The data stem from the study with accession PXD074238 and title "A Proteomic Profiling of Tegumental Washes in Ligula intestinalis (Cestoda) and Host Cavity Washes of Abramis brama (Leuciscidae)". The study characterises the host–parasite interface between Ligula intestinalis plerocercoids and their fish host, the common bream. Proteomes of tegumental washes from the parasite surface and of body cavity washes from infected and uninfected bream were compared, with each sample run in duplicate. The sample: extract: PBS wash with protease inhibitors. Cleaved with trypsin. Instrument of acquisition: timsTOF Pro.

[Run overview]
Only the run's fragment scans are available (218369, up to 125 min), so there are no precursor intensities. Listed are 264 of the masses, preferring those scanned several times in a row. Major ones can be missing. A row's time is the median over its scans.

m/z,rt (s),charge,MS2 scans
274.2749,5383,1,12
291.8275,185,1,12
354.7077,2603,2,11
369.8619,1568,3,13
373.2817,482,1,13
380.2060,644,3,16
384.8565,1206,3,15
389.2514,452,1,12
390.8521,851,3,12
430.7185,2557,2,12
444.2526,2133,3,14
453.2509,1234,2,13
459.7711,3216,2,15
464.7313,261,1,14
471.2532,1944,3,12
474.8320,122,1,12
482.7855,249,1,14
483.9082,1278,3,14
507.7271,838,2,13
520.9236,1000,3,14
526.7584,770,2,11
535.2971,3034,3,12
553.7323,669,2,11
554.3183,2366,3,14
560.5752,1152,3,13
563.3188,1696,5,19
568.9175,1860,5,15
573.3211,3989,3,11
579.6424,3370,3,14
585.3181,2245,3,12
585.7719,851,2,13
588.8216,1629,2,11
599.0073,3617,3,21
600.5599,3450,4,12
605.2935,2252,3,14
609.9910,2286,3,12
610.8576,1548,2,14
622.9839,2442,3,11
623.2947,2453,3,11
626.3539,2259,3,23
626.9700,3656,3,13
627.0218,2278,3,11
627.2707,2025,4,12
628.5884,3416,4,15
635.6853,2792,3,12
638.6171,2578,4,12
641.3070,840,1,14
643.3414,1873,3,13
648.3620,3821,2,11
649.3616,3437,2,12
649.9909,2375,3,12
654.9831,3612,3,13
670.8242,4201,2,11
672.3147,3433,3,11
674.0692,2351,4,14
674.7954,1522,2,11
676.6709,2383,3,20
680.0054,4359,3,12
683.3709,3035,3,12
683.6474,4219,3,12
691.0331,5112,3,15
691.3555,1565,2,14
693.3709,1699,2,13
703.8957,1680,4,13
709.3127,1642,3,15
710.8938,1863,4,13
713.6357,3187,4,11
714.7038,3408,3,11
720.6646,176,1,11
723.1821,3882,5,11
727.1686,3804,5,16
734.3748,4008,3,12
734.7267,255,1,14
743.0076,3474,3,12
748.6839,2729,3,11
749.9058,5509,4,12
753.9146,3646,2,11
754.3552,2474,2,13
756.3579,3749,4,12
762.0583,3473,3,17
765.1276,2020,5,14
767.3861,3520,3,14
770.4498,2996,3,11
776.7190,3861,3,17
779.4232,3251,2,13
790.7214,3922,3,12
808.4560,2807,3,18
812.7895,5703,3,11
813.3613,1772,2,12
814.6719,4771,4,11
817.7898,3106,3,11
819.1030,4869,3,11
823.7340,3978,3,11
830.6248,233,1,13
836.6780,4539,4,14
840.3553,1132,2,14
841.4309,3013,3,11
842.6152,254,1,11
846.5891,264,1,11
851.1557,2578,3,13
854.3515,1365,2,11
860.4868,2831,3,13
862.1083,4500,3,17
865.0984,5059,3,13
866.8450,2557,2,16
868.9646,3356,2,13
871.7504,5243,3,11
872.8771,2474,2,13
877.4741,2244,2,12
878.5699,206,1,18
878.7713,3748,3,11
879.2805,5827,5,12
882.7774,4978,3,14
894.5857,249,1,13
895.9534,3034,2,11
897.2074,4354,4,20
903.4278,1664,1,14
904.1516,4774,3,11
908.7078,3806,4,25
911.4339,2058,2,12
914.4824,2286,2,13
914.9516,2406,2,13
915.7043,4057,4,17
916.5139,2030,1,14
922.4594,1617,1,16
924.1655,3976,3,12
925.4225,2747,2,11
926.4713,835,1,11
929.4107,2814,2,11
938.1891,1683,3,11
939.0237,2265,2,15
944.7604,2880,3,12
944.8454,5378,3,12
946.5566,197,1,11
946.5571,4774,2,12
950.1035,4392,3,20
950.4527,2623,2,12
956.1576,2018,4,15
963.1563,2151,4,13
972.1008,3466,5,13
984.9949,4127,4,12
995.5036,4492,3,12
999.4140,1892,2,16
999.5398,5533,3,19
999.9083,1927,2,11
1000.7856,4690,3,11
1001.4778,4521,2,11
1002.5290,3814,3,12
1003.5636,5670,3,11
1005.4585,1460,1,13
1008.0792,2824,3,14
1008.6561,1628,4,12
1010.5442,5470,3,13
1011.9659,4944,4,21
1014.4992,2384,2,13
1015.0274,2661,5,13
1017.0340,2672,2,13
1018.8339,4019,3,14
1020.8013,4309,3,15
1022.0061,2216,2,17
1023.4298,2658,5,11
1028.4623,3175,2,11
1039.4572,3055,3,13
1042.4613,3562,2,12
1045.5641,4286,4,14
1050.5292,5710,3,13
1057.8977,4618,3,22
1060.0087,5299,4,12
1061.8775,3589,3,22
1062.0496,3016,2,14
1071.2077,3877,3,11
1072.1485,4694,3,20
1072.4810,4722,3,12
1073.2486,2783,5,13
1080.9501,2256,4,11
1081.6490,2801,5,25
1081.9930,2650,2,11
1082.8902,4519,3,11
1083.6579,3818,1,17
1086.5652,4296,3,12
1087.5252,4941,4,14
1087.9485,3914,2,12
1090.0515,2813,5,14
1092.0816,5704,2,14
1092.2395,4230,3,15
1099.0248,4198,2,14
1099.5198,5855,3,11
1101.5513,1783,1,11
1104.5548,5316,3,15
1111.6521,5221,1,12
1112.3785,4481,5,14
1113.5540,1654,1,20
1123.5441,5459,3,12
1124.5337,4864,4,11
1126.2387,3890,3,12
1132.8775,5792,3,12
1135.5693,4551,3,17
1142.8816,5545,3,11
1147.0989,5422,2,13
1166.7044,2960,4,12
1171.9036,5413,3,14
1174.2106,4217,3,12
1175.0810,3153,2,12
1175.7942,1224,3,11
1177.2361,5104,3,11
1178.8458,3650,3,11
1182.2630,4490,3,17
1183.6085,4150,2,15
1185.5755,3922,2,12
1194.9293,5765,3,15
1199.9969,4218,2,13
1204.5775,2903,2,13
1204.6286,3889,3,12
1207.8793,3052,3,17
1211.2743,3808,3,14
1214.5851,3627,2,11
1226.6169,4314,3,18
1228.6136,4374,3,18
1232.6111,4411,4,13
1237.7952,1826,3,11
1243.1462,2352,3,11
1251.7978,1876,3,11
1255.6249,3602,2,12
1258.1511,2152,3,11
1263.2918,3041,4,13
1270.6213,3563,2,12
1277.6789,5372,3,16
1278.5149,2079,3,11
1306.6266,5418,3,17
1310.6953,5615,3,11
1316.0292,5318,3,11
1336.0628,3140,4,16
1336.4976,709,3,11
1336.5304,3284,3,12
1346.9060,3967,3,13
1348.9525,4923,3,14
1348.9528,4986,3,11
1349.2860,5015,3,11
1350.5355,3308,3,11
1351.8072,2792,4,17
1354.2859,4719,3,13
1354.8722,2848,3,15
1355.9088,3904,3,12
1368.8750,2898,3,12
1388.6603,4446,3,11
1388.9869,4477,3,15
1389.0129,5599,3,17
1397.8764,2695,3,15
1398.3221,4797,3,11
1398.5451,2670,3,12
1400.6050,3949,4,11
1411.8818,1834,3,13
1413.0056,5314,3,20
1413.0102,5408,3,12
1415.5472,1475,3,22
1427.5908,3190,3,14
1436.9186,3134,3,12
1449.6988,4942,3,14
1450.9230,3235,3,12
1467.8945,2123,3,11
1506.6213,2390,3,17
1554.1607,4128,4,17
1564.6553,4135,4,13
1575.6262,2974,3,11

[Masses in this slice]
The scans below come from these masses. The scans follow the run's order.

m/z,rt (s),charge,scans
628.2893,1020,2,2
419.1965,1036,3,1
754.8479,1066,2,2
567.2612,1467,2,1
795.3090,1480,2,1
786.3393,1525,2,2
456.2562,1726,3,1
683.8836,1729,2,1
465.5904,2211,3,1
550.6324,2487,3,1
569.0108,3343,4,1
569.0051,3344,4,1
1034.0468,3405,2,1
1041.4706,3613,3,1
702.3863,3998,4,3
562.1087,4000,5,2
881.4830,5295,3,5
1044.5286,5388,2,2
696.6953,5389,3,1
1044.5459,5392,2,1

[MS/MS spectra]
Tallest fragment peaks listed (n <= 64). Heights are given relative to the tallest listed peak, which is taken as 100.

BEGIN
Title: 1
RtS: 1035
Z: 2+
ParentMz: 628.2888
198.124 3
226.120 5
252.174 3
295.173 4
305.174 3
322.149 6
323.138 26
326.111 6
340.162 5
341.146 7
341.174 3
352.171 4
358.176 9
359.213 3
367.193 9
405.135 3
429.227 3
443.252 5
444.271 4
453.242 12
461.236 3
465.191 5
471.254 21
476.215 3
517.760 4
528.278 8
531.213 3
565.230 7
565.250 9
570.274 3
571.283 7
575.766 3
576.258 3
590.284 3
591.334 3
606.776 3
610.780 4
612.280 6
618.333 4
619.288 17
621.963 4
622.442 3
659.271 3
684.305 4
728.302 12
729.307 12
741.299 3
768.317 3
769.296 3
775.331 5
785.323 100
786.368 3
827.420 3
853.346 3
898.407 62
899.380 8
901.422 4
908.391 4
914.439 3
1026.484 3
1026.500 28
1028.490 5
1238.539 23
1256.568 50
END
Proposed peptide: DNKLGYTC(cam)ER
Assignment confidence: confident, 99%
Peaks accounted for: 728.302 [y_5], 785.323 [y_6], 898.407 [y_7], 1026.500 [y_8], 358.176 [b_3], 471.254 [b_4], 528.278 [b_5], 340.162 [b_3-H2O], 341.146 [b_3-NH3], 453.242 [b_4-H2O], 619.288 [precursor-H2O^2]

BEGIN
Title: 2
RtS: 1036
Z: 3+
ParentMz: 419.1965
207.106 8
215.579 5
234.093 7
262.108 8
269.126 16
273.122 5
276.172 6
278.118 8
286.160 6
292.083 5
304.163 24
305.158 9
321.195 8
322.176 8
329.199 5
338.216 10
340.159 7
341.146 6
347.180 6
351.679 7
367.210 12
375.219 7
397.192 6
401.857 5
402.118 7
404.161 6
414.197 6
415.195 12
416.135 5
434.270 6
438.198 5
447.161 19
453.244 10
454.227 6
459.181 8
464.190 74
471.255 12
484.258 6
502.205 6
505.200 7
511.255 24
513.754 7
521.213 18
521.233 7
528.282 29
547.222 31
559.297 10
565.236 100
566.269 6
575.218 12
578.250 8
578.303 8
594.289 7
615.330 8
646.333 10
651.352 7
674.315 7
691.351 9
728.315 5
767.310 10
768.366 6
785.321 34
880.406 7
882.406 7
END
Same neutral mass as scan 1, at another charge and at about the same time. Shared peaks include scan 1's b_4, b_5, y_5 and y_6.
Proposed peptide: DNKLGYTC(cam)ER
Assignment confidence: confident, 99%
Peaks accounted for: 304.163 [y_2], 464.190 [y_3], 565.236 [y_4], 728.315 [y_5], 785.321 [y_6], 513.754 [y_8^2], 471.255 [b_4], 528.282 [b_5], 691.351 [b_6], 447.161 [y_3-NH3], 547.222 [y_4-H2O], 767.310 [y_6-H2O], 880.406 [y_7-H2O], 340.159 [b_3-H2O], 341.146 [b_3-NH3], 453.244 [b_4-H2O], 454.227 [b_4-NH3], 511.255 [b_5-NH3], 674.315 [b_6-NH3]

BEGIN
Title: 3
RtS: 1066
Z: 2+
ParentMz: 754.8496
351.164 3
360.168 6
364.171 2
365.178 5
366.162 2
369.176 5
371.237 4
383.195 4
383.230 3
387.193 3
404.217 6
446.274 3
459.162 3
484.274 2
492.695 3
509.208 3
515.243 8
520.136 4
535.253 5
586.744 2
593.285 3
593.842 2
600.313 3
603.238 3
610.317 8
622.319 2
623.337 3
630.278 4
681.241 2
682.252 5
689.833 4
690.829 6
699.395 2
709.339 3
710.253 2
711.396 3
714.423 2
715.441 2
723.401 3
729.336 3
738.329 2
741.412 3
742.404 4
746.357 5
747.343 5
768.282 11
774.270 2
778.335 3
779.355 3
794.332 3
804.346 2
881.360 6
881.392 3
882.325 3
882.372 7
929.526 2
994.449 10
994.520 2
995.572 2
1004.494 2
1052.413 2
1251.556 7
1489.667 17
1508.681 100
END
Proposed peptide: EKEQILSSDDC(cam)GK
Assignment confidence: confident, 99%
Peaks accounted for: 364.171 [y_3], 681.241 [y_6], 768.282 [y_7], 881.360 [y_8], 994.449 [y_9], 1251.556 [y_11], 387.193 [b_3], 515.243 [b_4], 741.412 [b_6], 369.176 [b_3-H2O], 610.317 [b_5-H2O], 723.401 [b_6-H2O], 1508.681 [precursor]

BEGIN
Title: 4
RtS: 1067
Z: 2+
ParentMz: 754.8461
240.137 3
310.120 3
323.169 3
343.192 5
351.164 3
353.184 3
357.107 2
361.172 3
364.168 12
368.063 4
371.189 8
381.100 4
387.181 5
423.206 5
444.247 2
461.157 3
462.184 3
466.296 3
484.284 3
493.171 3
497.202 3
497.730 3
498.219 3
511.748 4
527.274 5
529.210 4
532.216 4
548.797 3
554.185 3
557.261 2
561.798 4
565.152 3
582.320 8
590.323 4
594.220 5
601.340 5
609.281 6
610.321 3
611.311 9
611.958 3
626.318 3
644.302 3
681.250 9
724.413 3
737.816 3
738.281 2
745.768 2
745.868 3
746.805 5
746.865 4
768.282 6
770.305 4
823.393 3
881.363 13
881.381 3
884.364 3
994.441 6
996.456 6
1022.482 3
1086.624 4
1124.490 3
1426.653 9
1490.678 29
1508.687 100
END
The same precursor as scan 3 and at about the same time. The peaks in common include that scan's y_3, y_6, y_7, y_8 and y_9.
Proposed peptide: EKEQILSSDDC(cam)GK
Assignment confidence: confident, 99%
Peaks accounted for: 364.168 [y_3], 594.220 [y_5], 681.250 [y_6], 768.282 [y_7], 881.363 [y_8], 994.441 [y_9], 497.730 [y_9^2], 387.181 [b_3], 240.137 [b_2-H2O], 498.219 [b_4-NH3], 610.321 [b_5-H2O], 611.311 [b_5-NH3], 1508.687 [precursor]

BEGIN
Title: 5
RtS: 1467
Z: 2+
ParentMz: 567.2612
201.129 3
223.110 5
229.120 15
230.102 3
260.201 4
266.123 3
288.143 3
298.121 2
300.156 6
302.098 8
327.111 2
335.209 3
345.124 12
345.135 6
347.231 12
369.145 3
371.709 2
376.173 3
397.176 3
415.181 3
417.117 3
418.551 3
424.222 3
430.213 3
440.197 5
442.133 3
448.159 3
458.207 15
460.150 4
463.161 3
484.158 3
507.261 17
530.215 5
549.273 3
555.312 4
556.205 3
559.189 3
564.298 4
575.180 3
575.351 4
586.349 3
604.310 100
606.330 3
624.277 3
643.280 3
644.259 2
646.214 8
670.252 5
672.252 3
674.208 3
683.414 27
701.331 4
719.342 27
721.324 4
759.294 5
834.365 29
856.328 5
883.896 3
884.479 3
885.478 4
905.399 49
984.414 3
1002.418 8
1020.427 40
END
Proposed peptide: LDADDPC(cam)SIK
Assignment confidence: confident, 99%
Peaks accounted for: 260.201 [y_2], 347.231 [y_3], 507.261 [y_4], 604.310 [y_5], 719.342 [y_6], 834.365 [y_7], 905.399 [y_8], 1020.427 [y_9], 229.120 [b_2], 300.156 [b_3], 415.181 [b_4], 530.215 [b_5], 701.331 [y_6-H2O], 1002.418 [y_9-H2O], 397.176 [b_4-H2O], 856.328 [b_8-H2O], 302.098 [int DAD], 327.111 [int PC(cam)S-H2O], 345.124 [int PC(cam)S], 458.207 [int PC(cam)SI], 460.150 [int DPC(cam)S]

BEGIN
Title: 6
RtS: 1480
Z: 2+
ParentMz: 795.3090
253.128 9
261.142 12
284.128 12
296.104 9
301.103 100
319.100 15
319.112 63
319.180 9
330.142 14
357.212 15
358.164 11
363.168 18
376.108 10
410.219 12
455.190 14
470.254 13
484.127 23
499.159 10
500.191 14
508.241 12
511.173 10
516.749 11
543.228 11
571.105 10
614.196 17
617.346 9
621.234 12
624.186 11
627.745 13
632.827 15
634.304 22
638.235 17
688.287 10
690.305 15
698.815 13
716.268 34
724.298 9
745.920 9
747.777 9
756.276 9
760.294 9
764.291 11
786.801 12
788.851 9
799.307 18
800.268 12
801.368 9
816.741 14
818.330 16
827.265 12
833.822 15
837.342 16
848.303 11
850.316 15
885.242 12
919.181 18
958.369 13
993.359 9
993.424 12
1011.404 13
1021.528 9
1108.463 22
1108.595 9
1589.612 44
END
Proposed peptide: ASC(cam)YC(cam)EGEEKDEL
Assignment confidence: probable, 90%
Peaks accounted for: 261.142 [y_2], 1108.463 [y_9], 716.268 [y_11^2], 319.112 [b_3], 358.164 [y_3-H2O], 801.368 [y_7-H2O], 627.745 [y_10-NH3^2], 624.186 [b_5-H2O], 786.801 [precursor-NH3^2], 1589.612 [precursor]

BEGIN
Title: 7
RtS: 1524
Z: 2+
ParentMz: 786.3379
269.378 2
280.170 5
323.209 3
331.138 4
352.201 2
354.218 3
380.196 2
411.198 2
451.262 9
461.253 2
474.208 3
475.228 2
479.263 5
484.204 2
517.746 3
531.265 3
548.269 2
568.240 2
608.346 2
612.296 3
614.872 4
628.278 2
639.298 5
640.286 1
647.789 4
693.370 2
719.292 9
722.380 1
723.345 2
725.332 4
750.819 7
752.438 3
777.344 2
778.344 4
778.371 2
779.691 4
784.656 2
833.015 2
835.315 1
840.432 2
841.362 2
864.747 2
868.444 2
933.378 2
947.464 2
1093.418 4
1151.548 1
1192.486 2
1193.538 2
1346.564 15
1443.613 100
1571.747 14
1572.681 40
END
Proposed peptide: AGPPGVC(cam)VDDEGNER
Assignment confidence: confident, 99%
Peaks accounted for: 475.228 [y_4], 719.292 [y_6], 933.378 [y_8], 1093.418 [y_9], 1192.486 [y_10], 1346.564 [y_12], 1443.613 [y_13], 750.819 [y_14^2], 380.196 [b_5], 479.263 [b_6], 639.298 [b_7], 461.253 [b_6-H2O], 451.262 [a_6], 777.344 [precursor-H2O^2], 628.278 [int PGVC(cam)VD]

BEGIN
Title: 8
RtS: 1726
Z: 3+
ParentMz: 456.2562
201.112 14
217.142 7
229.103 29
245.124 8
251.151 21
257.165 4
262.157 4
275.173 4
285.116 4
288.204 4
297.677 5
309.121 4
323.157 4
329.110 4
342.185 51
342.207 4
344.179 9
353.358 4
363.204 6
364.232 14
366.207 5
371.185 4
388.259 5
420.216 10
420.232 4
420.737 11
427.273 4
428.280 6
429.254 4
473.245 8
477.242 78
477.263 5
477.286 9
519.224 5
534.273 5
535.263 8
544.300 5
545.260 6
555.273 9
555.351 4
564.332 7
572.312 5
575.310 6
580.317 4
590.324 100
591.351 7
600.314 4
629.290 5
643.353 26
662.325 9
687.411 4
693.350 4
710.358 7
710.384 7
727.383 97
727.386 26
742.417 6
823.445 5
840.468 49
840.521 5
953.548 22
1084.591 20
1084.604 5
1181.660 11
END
Proposed peptide: GKPMIIHLGGTSR
Assignment confidence: confident, 99%
Peaks accounted for: 363.204 [y_3], 420.216 [y_4], 477.242 [y_5], 590.324 [y_6], 727.383 [y_7], 840.468 [y_8], 420.737 [y_8^2], 953.548 [y_9], 477.286 [y_9^2], 1084.591 [y_10], 1181.660 [y_11], 245.124 [y_2-NH3], 572.312 [y_6-H2O], 710.358 [y_7-NH3], 823.445 [y_8-NH3], 544.300 [b_11-H2O^2], 251.151 [int IH], 342.185 [int PMI], 364.232 [int IIH]

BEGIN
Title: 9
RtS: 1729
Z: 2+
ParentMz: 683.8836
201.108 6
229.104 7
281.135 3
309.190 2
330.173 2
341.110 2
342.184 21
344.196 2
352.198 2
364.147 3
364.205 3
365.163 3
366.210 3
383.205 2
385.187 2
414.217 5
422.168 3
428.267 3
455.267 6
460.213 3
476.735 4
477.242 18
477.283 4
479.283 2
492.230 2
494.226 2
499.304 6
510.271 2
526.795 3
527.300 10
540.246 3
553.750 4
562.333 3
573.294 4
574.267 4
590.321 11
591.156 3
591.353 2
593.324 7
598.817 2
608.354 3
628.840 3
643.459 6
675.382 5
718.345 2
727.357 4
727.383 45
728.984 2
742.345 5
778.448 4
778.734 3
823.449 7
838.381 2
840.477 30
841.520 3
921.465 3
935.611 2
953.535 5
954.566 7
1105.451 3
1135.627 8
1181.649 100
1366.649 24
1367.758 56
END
The same neutral mass as scan 8, in a different charge state and at about the same time. Shared peaks include that scan's y_5, y_6, y_7, y_8, y_9^2 and y_11.
Proposed peptide: GKPMIIHLGGTSR
Assignment confidence: confident, 99%
Peaks accounted for: 477.242 [y_5], 590.321 [y_6], 727.383 [y_7], 840.477 [y_8], 477.283 [y_9^2], 1181.649 [y_11], 414.217 [b_4], 527.300 [b_5], 460.213 [y_5-NH3], 573.294 [y_6-NH3], 823.449 [y_8-NH3], 510.271 [b_5-NH3], 499.304 [a_5], 675.382 [precursor-NH3^2], 342.184 [int PMI], 455.267 [int PMII]

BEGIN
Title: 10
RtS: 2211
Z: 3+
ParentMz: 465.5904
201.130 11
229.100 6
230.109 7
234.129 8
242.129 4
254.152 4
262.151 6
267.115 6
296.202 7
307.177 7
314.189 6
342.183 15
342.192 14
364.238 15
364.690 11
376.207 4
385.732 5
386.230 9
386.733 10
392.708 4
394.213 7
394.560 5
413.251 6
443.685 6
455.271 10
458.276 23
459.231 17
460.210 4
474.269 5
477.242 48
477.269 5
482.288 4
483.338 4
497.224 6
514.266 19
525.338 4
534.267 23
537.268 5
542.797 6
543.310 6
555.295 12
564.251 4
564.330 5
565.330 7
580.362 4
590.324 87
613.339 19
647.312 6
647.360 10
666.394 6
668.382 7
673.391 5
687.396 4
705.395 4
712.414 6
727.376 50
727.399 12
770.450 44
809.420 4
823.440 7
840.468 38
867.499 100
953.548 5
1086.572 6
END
Compared with scan 9, this peptide measures about 28.00 Da heavier. Shared peaks include that scan's y_5, y_6, y_7 and y_8. Moved by the same mass: scan 9's b_5 to 555.295.
Proposed peptide: (fo)-GKPMIIHLGGTSR
Assignment confidence: likely, 70%
Alternatives: GK(fo)PMIIHLGGTSR [unlikely, 5%]; other [unlikely, 25%]
Fragments explained for the first candidate: 262.151 [y_2], 477.242 [y_5], 590.324 [y_6], 727.376 [y_7], 840.468 [y_8], 953.548 [y_9], 542.797 [y_10^2], 555.295 [b_5], 668.382 [b_6], 459.231 [y_5-H2O], 460.210 [y_5-NH3], 823.440 [y_8-NH3], 394.213 [b_7-H2O^2], 342.183 [int PMI], 455.271 [int PMII]

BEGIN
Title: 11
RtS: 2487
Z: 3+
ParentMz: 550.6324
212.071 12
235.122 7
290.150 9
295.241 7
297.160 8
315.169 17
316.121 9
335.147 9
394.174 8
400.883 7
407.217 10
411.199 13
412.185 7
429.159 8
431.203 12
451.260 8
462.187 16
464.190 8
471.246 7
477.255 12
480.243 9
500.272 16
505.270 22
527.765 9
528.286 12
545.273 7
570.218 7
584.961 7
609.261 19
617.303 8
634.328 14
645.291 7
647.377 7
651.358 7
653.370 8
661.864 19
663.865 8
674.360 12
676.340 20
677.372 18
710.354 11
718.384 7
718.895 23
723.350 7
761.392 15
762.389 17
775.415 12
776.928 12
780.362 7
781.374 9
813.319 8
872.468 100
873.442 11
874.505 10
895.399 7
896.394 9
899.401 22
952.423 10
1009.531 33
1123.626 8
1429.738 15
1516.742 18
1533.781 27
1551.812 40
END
Proposed peptide: VNNSLLHPVIVEC(cam)R
Assignment confidence: confident, 99%
Peaks accounted for: 335.147 [y_2], 464.190 [y_3], 676.340 [y_5], 775.415 [y_6], 872.468 [y_7], 1009.531 [y_8], 505.270 [y_8^2], 661.864 [y_11^2], 718.895 [y_12^2], 528.286 [b_5], 1533.781 [y_13-NH3], 761.392 [b_7-NH3], 315.169 [int NSL]

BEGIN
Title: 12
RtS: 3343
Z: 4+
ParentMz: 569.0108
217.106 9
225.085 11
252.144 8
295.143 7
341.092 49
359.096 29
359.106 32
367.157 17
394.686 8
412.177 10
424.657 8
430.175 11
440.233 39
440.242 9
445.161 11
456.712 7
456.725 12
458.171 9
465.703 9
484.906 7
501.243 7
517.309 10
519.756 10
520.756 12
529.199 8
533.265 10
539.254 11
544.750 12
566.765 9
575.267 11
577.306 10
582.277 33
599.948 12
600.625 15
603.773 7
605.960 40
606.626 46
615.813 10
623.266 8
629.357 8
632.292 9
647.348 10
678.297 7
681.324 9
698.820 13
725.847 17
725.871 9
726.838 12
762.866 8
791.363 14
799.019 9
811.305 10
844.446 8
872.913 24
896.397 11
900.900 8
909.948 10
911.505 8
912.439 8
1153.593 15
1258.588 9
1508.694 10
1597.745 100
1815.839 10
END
Proposed peptide: (pyro)-QSC(cam)VAFFC(cam)HLKDEVEQHR
Assignment confidence: confident, 99%
Peaks accounted for: 440.233 [y_3], 456.712 [y_7^2], 520.756 [y_8^2], 1153.593 [y_9], 577.306 [y_9^2], 725.847 [y_11^2], 1597.745 [y_12], 533.265 [y_12^3], 872.913 [y_13^2], 582.277 [y_13^3], 1815.839 [y_14], 605.960 [y_14^3], 359.106 [b_3], 458.171 [b_4], 529.199 [b_5], 681.324 [b_11^2], 341.092 [b_3-H2O], 430.175 [a_4], 295.143 [int FF], 445.161 [int FC(cam)H]

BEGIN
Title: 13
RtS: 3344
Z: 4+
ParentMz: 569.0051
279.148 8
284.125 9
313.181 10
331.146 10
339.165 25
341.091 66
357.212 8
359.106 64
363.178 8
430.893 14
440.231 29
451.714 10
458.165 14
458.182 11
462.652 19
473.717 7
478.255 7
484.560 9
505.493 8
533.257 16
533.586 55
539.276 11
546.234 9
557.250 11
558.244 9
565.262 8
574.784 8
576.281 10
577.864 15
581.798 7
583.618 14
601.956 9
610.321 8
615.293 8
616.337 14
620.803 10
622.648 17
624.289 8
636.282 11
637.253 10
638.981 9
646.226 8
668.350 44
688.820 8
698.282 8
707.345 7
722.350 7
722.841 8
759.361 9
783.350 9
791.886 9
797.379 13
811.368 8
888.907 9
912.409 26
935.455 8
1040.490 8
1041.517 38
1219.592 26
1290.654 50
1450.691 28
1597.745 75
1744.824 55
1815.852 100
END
The same precursor as scan 12 and at about the same time. Shared peaks include scan 12's b_3, b_4, y_3, y_12, y_12^3 and y_14.
Proposed peptide: (pyro)-QSC(cam)VAFFC(cam)HLKDEVEQHR
Assignment confidence: confident, 99%
Peaks accounted for: 440.231 [y_3], 668.350 [y_5], 797.379 [y_6], 912.409 [y_7], 1290.654 [y_10], 430.893 [y_10^3], 1450.691 [y_11], 1597.745 [y_12], 533.257 [y_12^3], 1744.824 [y_13], 1815.852 [y_14], 638.981 [y_15^3], 359.106 [b_3], 458.165 [b_4], 341.091 [b_3-H2O], 331.146 [int C(cam)VA], 357.212 [int LKD], 539.276 [int C(cam)HLK]

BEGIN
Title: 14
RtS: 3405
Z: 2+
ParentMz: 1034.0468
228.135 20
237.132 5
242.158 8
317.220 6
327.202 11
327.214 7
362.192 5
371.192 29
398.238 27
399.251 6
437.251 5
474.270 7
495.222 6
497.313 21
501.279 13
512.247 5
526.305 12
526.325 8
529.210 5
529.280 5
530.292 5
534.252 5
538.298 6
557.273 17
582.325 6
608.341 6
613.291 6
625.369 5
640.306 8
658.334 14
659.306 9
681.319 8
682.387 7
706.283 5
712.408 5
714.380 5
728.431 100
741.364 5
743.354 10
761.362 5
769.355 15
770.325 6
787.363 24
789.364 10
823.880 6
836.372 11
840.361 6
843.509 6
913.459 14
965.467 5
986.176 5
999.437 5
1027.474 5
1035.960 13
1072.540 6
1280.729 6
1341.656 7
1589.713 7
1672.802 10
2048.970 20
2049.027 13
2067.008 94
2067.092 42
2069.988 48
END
Proposed peptide: unassigned

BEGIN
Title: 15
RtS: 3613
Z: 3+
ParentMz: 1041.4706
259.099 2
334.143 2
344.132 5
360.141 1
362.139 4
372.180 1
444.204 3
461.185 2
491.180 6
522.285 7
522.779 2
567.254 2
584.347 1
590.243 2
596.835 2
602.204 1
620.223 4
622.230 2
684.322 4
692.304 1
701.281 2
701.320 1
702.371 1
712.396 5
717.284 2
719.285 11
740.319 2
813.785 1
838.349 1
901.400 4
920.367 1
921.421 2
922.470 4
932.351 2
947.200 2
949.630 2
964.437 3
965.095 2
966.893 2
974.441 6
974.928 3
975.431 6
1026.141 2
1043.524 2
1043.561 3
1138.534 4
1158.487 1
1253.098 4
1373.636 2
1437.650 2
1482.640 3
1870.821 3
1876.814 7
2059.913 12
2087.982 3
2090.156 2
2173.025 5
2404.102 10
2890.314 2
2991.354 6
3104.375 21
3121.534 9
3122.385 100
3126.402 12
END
Proposed peptide: MTEEEVETLLAGHEDAN(deam)GC(cam)INYEELVR
Assignment confidence: likely, 80%
Alternatives: other [unlikely, 20%]
Peaks accounted for: 922.470 [y_7], 684.322 [y_11^2], 1876.814 [y_16], 974.441 [y_17^2], 2404.102 [y_21], 2890.314 [y_25], 2991.354 [y_26], 362.139 [b_3], 491.180 [b_4], 620.223 [b_5], 719.285 [b_6], 1870.821 [b_17], 901.400 [y_15-H2O^2], 344.132 [b_3-H2O], 602.204 [b_5-H2O], 701.281 [b_6-H2O], 334.143 [a_3], 3122.385 [precursor], 360.141 [int TEE]

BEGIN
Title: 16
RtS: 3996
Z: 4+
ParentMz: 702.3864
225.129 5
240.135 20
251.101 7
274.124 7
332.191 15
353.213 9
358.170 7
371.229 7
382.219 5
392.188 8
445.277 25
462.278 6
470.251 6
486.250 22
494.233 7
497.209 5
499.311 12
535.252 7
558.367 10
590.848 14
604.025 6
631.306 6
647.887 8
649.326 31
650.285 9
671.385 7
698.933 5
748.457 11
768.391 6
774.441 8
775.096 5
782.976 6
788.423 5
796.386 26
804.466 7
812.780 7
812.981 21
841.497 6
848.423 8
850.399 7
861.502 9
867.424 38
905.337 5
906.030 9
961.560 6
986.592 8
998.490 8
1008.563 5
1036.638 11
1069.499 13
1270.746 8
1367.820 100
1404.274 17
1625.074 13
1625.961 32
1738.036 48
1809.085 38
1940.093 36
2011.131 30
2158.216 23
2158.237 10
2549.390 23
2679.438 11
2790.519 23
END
Proposed peptide: KELDYFAMALEKPQRPFLAILGGAK
Assignment confidence: confident, 99%
Peaks accounted for: 332.191 [y_4], 445.277 [y_5], 558.367 [y_6], 986.592 [y_10], 1270.746 [y_12], 1367.820 [y_13], 748.457 [y_14^2], 499.311 [y_14^3], 812.981 [y_15^2], 1738.036 [y_16], 1809.085 [y_17], 1940.093 [y_18], 2011.131 [y_19], 2158.216 [y_20], 774.441 [y_21^3], 812.780 [y_22^3], 2549.390 [y_23], 371.229 [b_3], 486.250 [b_4], 649.326 [b_5], 796.386 [b_6], 867.424 [b_7], 1069.499 [b_9], 535.252 [b_9^2], 804.466 [y_15-NH3^2], 961.560 [y_18-H2O^2], 240.135 [b_2-H2O], 353.213 [b_3-H2O], 631.306 [b_5-H2O], 850.399 [b_7-NH3], 768.391 [a_6], 274.124 [int AMA], 382.219 [int PQR]

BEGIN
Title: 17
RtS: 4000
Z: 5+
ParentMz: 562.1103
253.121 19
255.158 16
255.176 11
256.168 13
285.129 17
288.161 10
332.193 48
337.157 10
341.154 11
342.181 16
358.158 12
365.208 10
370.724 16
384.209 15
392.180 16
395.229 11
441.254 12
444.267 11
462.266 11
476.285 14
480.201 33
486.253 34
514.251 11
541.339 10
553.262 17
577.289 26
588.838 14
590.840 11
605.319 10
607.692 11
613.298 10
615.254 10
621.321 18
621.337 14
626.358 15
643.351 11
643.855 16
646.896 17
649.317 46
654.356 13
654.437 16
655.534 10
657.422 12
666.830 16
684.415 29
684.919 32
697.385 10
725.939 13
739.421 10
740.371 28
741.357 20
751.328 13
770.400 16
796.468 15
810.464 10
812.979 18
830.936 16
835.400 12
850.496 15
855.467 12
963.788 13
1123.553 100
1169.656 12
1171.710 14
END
Same neutral mass as scan 16, at another charge and at about the same time. The peaks in common include that scan's b_4, b_5, y_4 and y_15^2.
Proposed peptide: KELDYFAMALEKPQRPFLAILGGAK
Assignment confidence: possible, 60%
Alternatives: other [possible, 40%]
Peaks accounted for: 332.193 [y_4], 684.415 [y_13^2], 812.979 [y_15^2], 486.253 [b_4], 649.317 [b_5], 541.339 [y_6-NH3], 621.321 [a_5], 684.919 [y_13^2+i]

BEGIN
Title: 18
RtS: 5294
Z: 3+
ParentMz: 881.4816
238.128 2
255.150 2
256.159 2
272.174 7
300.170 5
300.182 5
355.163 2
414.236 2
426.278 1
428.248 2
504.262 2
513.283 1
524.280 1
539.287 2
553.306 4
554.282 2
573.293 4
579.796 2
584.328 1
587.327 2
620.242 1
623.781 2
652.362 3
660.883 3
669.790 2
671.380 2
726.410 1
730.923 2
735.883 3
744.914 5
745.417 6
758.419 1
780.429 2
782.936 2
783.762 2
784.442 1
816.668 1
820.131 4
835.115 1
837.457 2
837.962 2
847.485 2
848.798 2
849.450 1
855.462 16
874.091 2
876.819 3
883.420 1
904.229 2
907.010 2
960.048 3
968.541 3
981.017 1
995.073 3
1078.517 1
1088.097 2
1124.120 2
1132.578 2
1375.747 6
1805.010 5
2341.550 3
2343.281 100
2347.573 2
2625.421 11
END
Proposed peptide: WLPAGEALLQMITIHLPSPVT(fo)AQK
Assignment confidence: unlikely, 35%
Alternatives: other [likely, 65%]
Peaks accounted for: 238.128 [y_4^2], 671.380 [y_6], 855.462 [y_8], 968.541 [y_9], 553.306 [y_10^2], 1805.010 [y_16], 995.073 [y_18^2], 1088.097 [y_20^2], 2343.281 [y_22], 300.170 [b_2], 837.962 [b_15^2], 837.457 [y_8-H2O], 272.174 [a_2], 355.163 [int PAGE], 539.287 [int PAGEAL]

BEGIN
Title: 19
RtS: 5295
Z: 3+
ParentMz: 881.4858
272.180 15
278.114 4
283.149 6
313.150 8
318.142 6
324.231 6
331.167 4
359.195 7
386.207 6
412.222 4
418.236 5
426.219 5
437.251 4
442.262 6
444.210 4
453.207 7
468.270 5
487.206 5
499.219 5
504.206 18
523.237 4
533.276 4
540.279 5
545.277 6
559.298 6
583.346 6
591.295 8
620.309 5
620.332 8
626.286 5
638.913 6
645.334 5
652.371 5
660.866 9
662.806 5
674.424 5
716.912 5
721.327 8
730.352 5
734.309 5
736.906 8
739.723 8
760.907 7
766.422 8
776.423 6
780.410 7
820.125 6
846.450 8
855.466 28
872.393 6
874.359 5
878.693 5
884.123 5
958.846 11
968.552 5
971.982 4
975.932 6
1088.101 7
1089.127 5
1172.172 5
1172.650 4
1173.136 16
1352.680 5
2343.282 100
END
Proposed peptide: WLPAGEALLQMITIHLPS(fo)PVTAQK
Assignment confidence: unlikely, 25%
Alternatives: WLPAGEALLQMITIHLPSPVT(fo)AQK [unlikely, 10%]; other [likely, 65%]
Fragments explained for the first candidate: 855.466 [y_8], 968.552 [y_9], 716.912 [y_13^2], 846.450 [y_15^2], 1088.101 [y_20^2], 2343.282 [y_22], 468.270 [b_4], 272.180 [a_2]

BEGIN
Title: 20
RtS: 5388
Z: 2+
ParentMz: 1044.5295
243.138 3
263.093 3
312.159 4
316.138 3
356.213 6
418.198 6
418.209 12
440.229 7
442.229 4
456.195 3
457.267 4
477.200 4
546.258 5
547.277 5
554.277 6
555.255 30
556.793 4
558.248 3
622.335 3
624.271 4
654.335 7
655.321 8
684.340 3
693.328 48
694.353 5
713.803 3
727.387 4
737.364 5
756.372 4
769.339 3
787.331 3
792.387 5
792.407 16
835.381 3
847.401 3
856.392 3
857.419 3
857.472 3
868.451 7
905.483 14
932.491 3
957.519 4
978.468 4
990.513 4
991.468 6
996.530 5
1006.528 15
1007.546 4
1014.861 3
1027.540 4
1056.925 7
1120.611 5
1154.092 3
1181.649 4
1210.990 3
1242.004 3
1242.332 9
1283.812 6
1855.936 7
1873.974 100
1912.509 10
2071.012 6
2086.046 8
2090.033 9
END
Proposed peptide: DVPWGVDSLITLVFQDQR
Assignment confidence: confident, 99%
Peaks accounted for: 418.209 [y_3], 546.258 [y_4], 693.328 [y_5], 792.407 [y_6], 905.483 [y_7], 1006.528 [y_8], 1873.974 [y_16], 312.159 [b_3], 555.255 [b_5], 654.335 [b_6], 769.339 [b_7], 856.392 [b_8], 1855.936 [y_16-H2O], 440.229 [int VPWG]

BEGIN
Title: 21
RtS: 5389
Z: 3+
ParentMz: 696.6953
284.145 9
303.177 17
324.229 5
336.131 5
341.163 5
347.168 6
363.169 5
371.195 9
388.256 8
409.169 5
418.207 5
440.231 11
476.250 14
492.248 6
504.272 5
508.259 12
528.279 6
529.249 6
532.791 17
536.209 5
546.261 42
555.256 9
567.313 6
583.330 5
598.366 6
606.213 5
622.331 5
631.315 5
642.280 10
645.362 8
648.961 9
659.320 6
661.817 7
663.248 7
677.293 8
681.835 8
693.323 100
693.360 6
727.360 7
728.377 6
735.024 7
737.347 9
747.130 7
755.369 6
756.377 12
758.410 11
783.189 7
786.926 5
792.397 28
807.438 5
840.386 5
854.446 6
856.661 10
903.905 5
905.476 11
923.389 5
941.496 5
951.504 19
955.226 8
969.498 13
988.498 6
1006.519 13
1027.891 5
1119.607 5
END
Same neutral mass as scan 20, at another charge and at about the same time. Shared peaks include that scan's b_5, y_3, y_4, y_5, y_6, y_7 and y_8.
Proposed peptide: DVPWGVDSLITLVFQDQR
Assignment confidence: confident, 99%
Peaks accounted for: 303.177 [y_2], 418.207 [y_3], 546.261 [y_4], 693.323 [y_5], 347.168 [y_5^2], 792.397 [y_6], 905.476 [y_7], 1006.519 [y_8], 1119.607 [y_9], 555.256 [b_5], 758.410 [y_13-H2O^2], 786.926 [y_14-H2O^2], 341.163 [int PWG]

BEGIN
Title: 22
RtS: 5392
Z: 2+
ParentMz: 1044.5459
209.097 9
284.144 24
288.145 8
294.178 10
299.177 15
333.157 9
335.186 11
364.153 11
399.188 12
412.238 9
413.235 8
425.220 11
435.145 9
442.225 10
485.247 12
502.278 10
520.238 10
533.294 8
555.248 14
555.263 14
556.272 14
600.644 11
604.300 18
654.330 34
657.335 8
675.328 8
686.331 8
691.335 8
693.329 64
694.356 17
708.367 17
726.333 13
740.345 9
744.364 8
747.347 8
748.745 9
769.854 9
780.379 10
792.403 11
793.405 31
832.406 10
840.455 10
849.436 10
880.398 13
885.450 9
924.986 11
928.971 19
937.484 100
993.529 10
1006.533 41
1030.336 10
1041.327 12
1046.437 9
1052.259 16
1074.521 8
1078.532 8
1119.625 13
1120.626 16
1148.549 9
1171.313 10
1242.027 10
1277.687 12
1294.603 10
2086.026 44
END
The same neutral mass as scan 21, in a different charge state and at about the same time. Recurring here: scan 21's b_5, y_5, y_6, y_8 and y_9.
Proposed peptide: DVPWGVDSLITLVFQDQR
Assignment confidence: probable, 90%
Peaks accounted for: 693.329 [y_5], 792.403 [y_6], 1006.533 [y_8], 1119.625 [y_9], 937.484 [y_16^2], 555.263 [b_5], 654.330 [b_6], 675.328 [y_5-H2O], 928.971 [y_16-NH3^2], 1120.626 [y_9+i]

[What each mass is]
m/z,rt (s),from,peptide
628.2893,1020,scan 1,DNKLGYTC(cam)ER
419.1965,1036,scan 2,DNKLGYTC(cam)ER
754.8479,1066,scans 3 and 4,EKEQILSSDDC(cam)GK
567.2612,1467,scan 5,LDADDPC(cam)SIK
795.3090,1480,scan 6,ASC(cam)YC(cam)EGEEKDEL
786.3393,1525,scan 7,AGPPGVC(cam)VDDEGNER
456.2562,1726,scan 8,GKPMIIHLGGTSR
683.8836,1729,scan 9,GKPMIIHLGGTSR
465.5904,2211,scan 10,(fo)-GKPMIIHLGGTSR (uncertain)
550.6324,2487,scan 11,VNNSLLHPVIVEC(cam)R
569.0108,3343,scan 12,(pyro)-QSC(cam)VAFFC(cam)HLKDEVEQHR
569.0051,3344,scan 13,(pyro)-QSC(cam)VAFFC(cam)HLKDEVEQHR
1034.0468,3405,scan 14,no label
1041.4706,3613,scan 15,MTEEEVETLLAGHEDAN(deam)GC(cam)INYEELVR (uncertain)
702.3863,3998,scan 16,KELDYFAMALEKPQRPFLAILGGAK
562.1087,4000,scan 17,KELDYFAMALEKPQRPFLAILGGAK (uncertain)
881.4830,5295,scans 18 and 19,WLPAGEALLQMITIHLPSPVT(fo)AQK (only a guess)
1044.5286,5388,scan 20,DVPWGVDSLITLVFQDQR
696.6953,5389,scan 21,DVPWGVDSLITLVFQDQR
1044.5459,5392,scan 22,DVPWGVDSLITLVFQDQR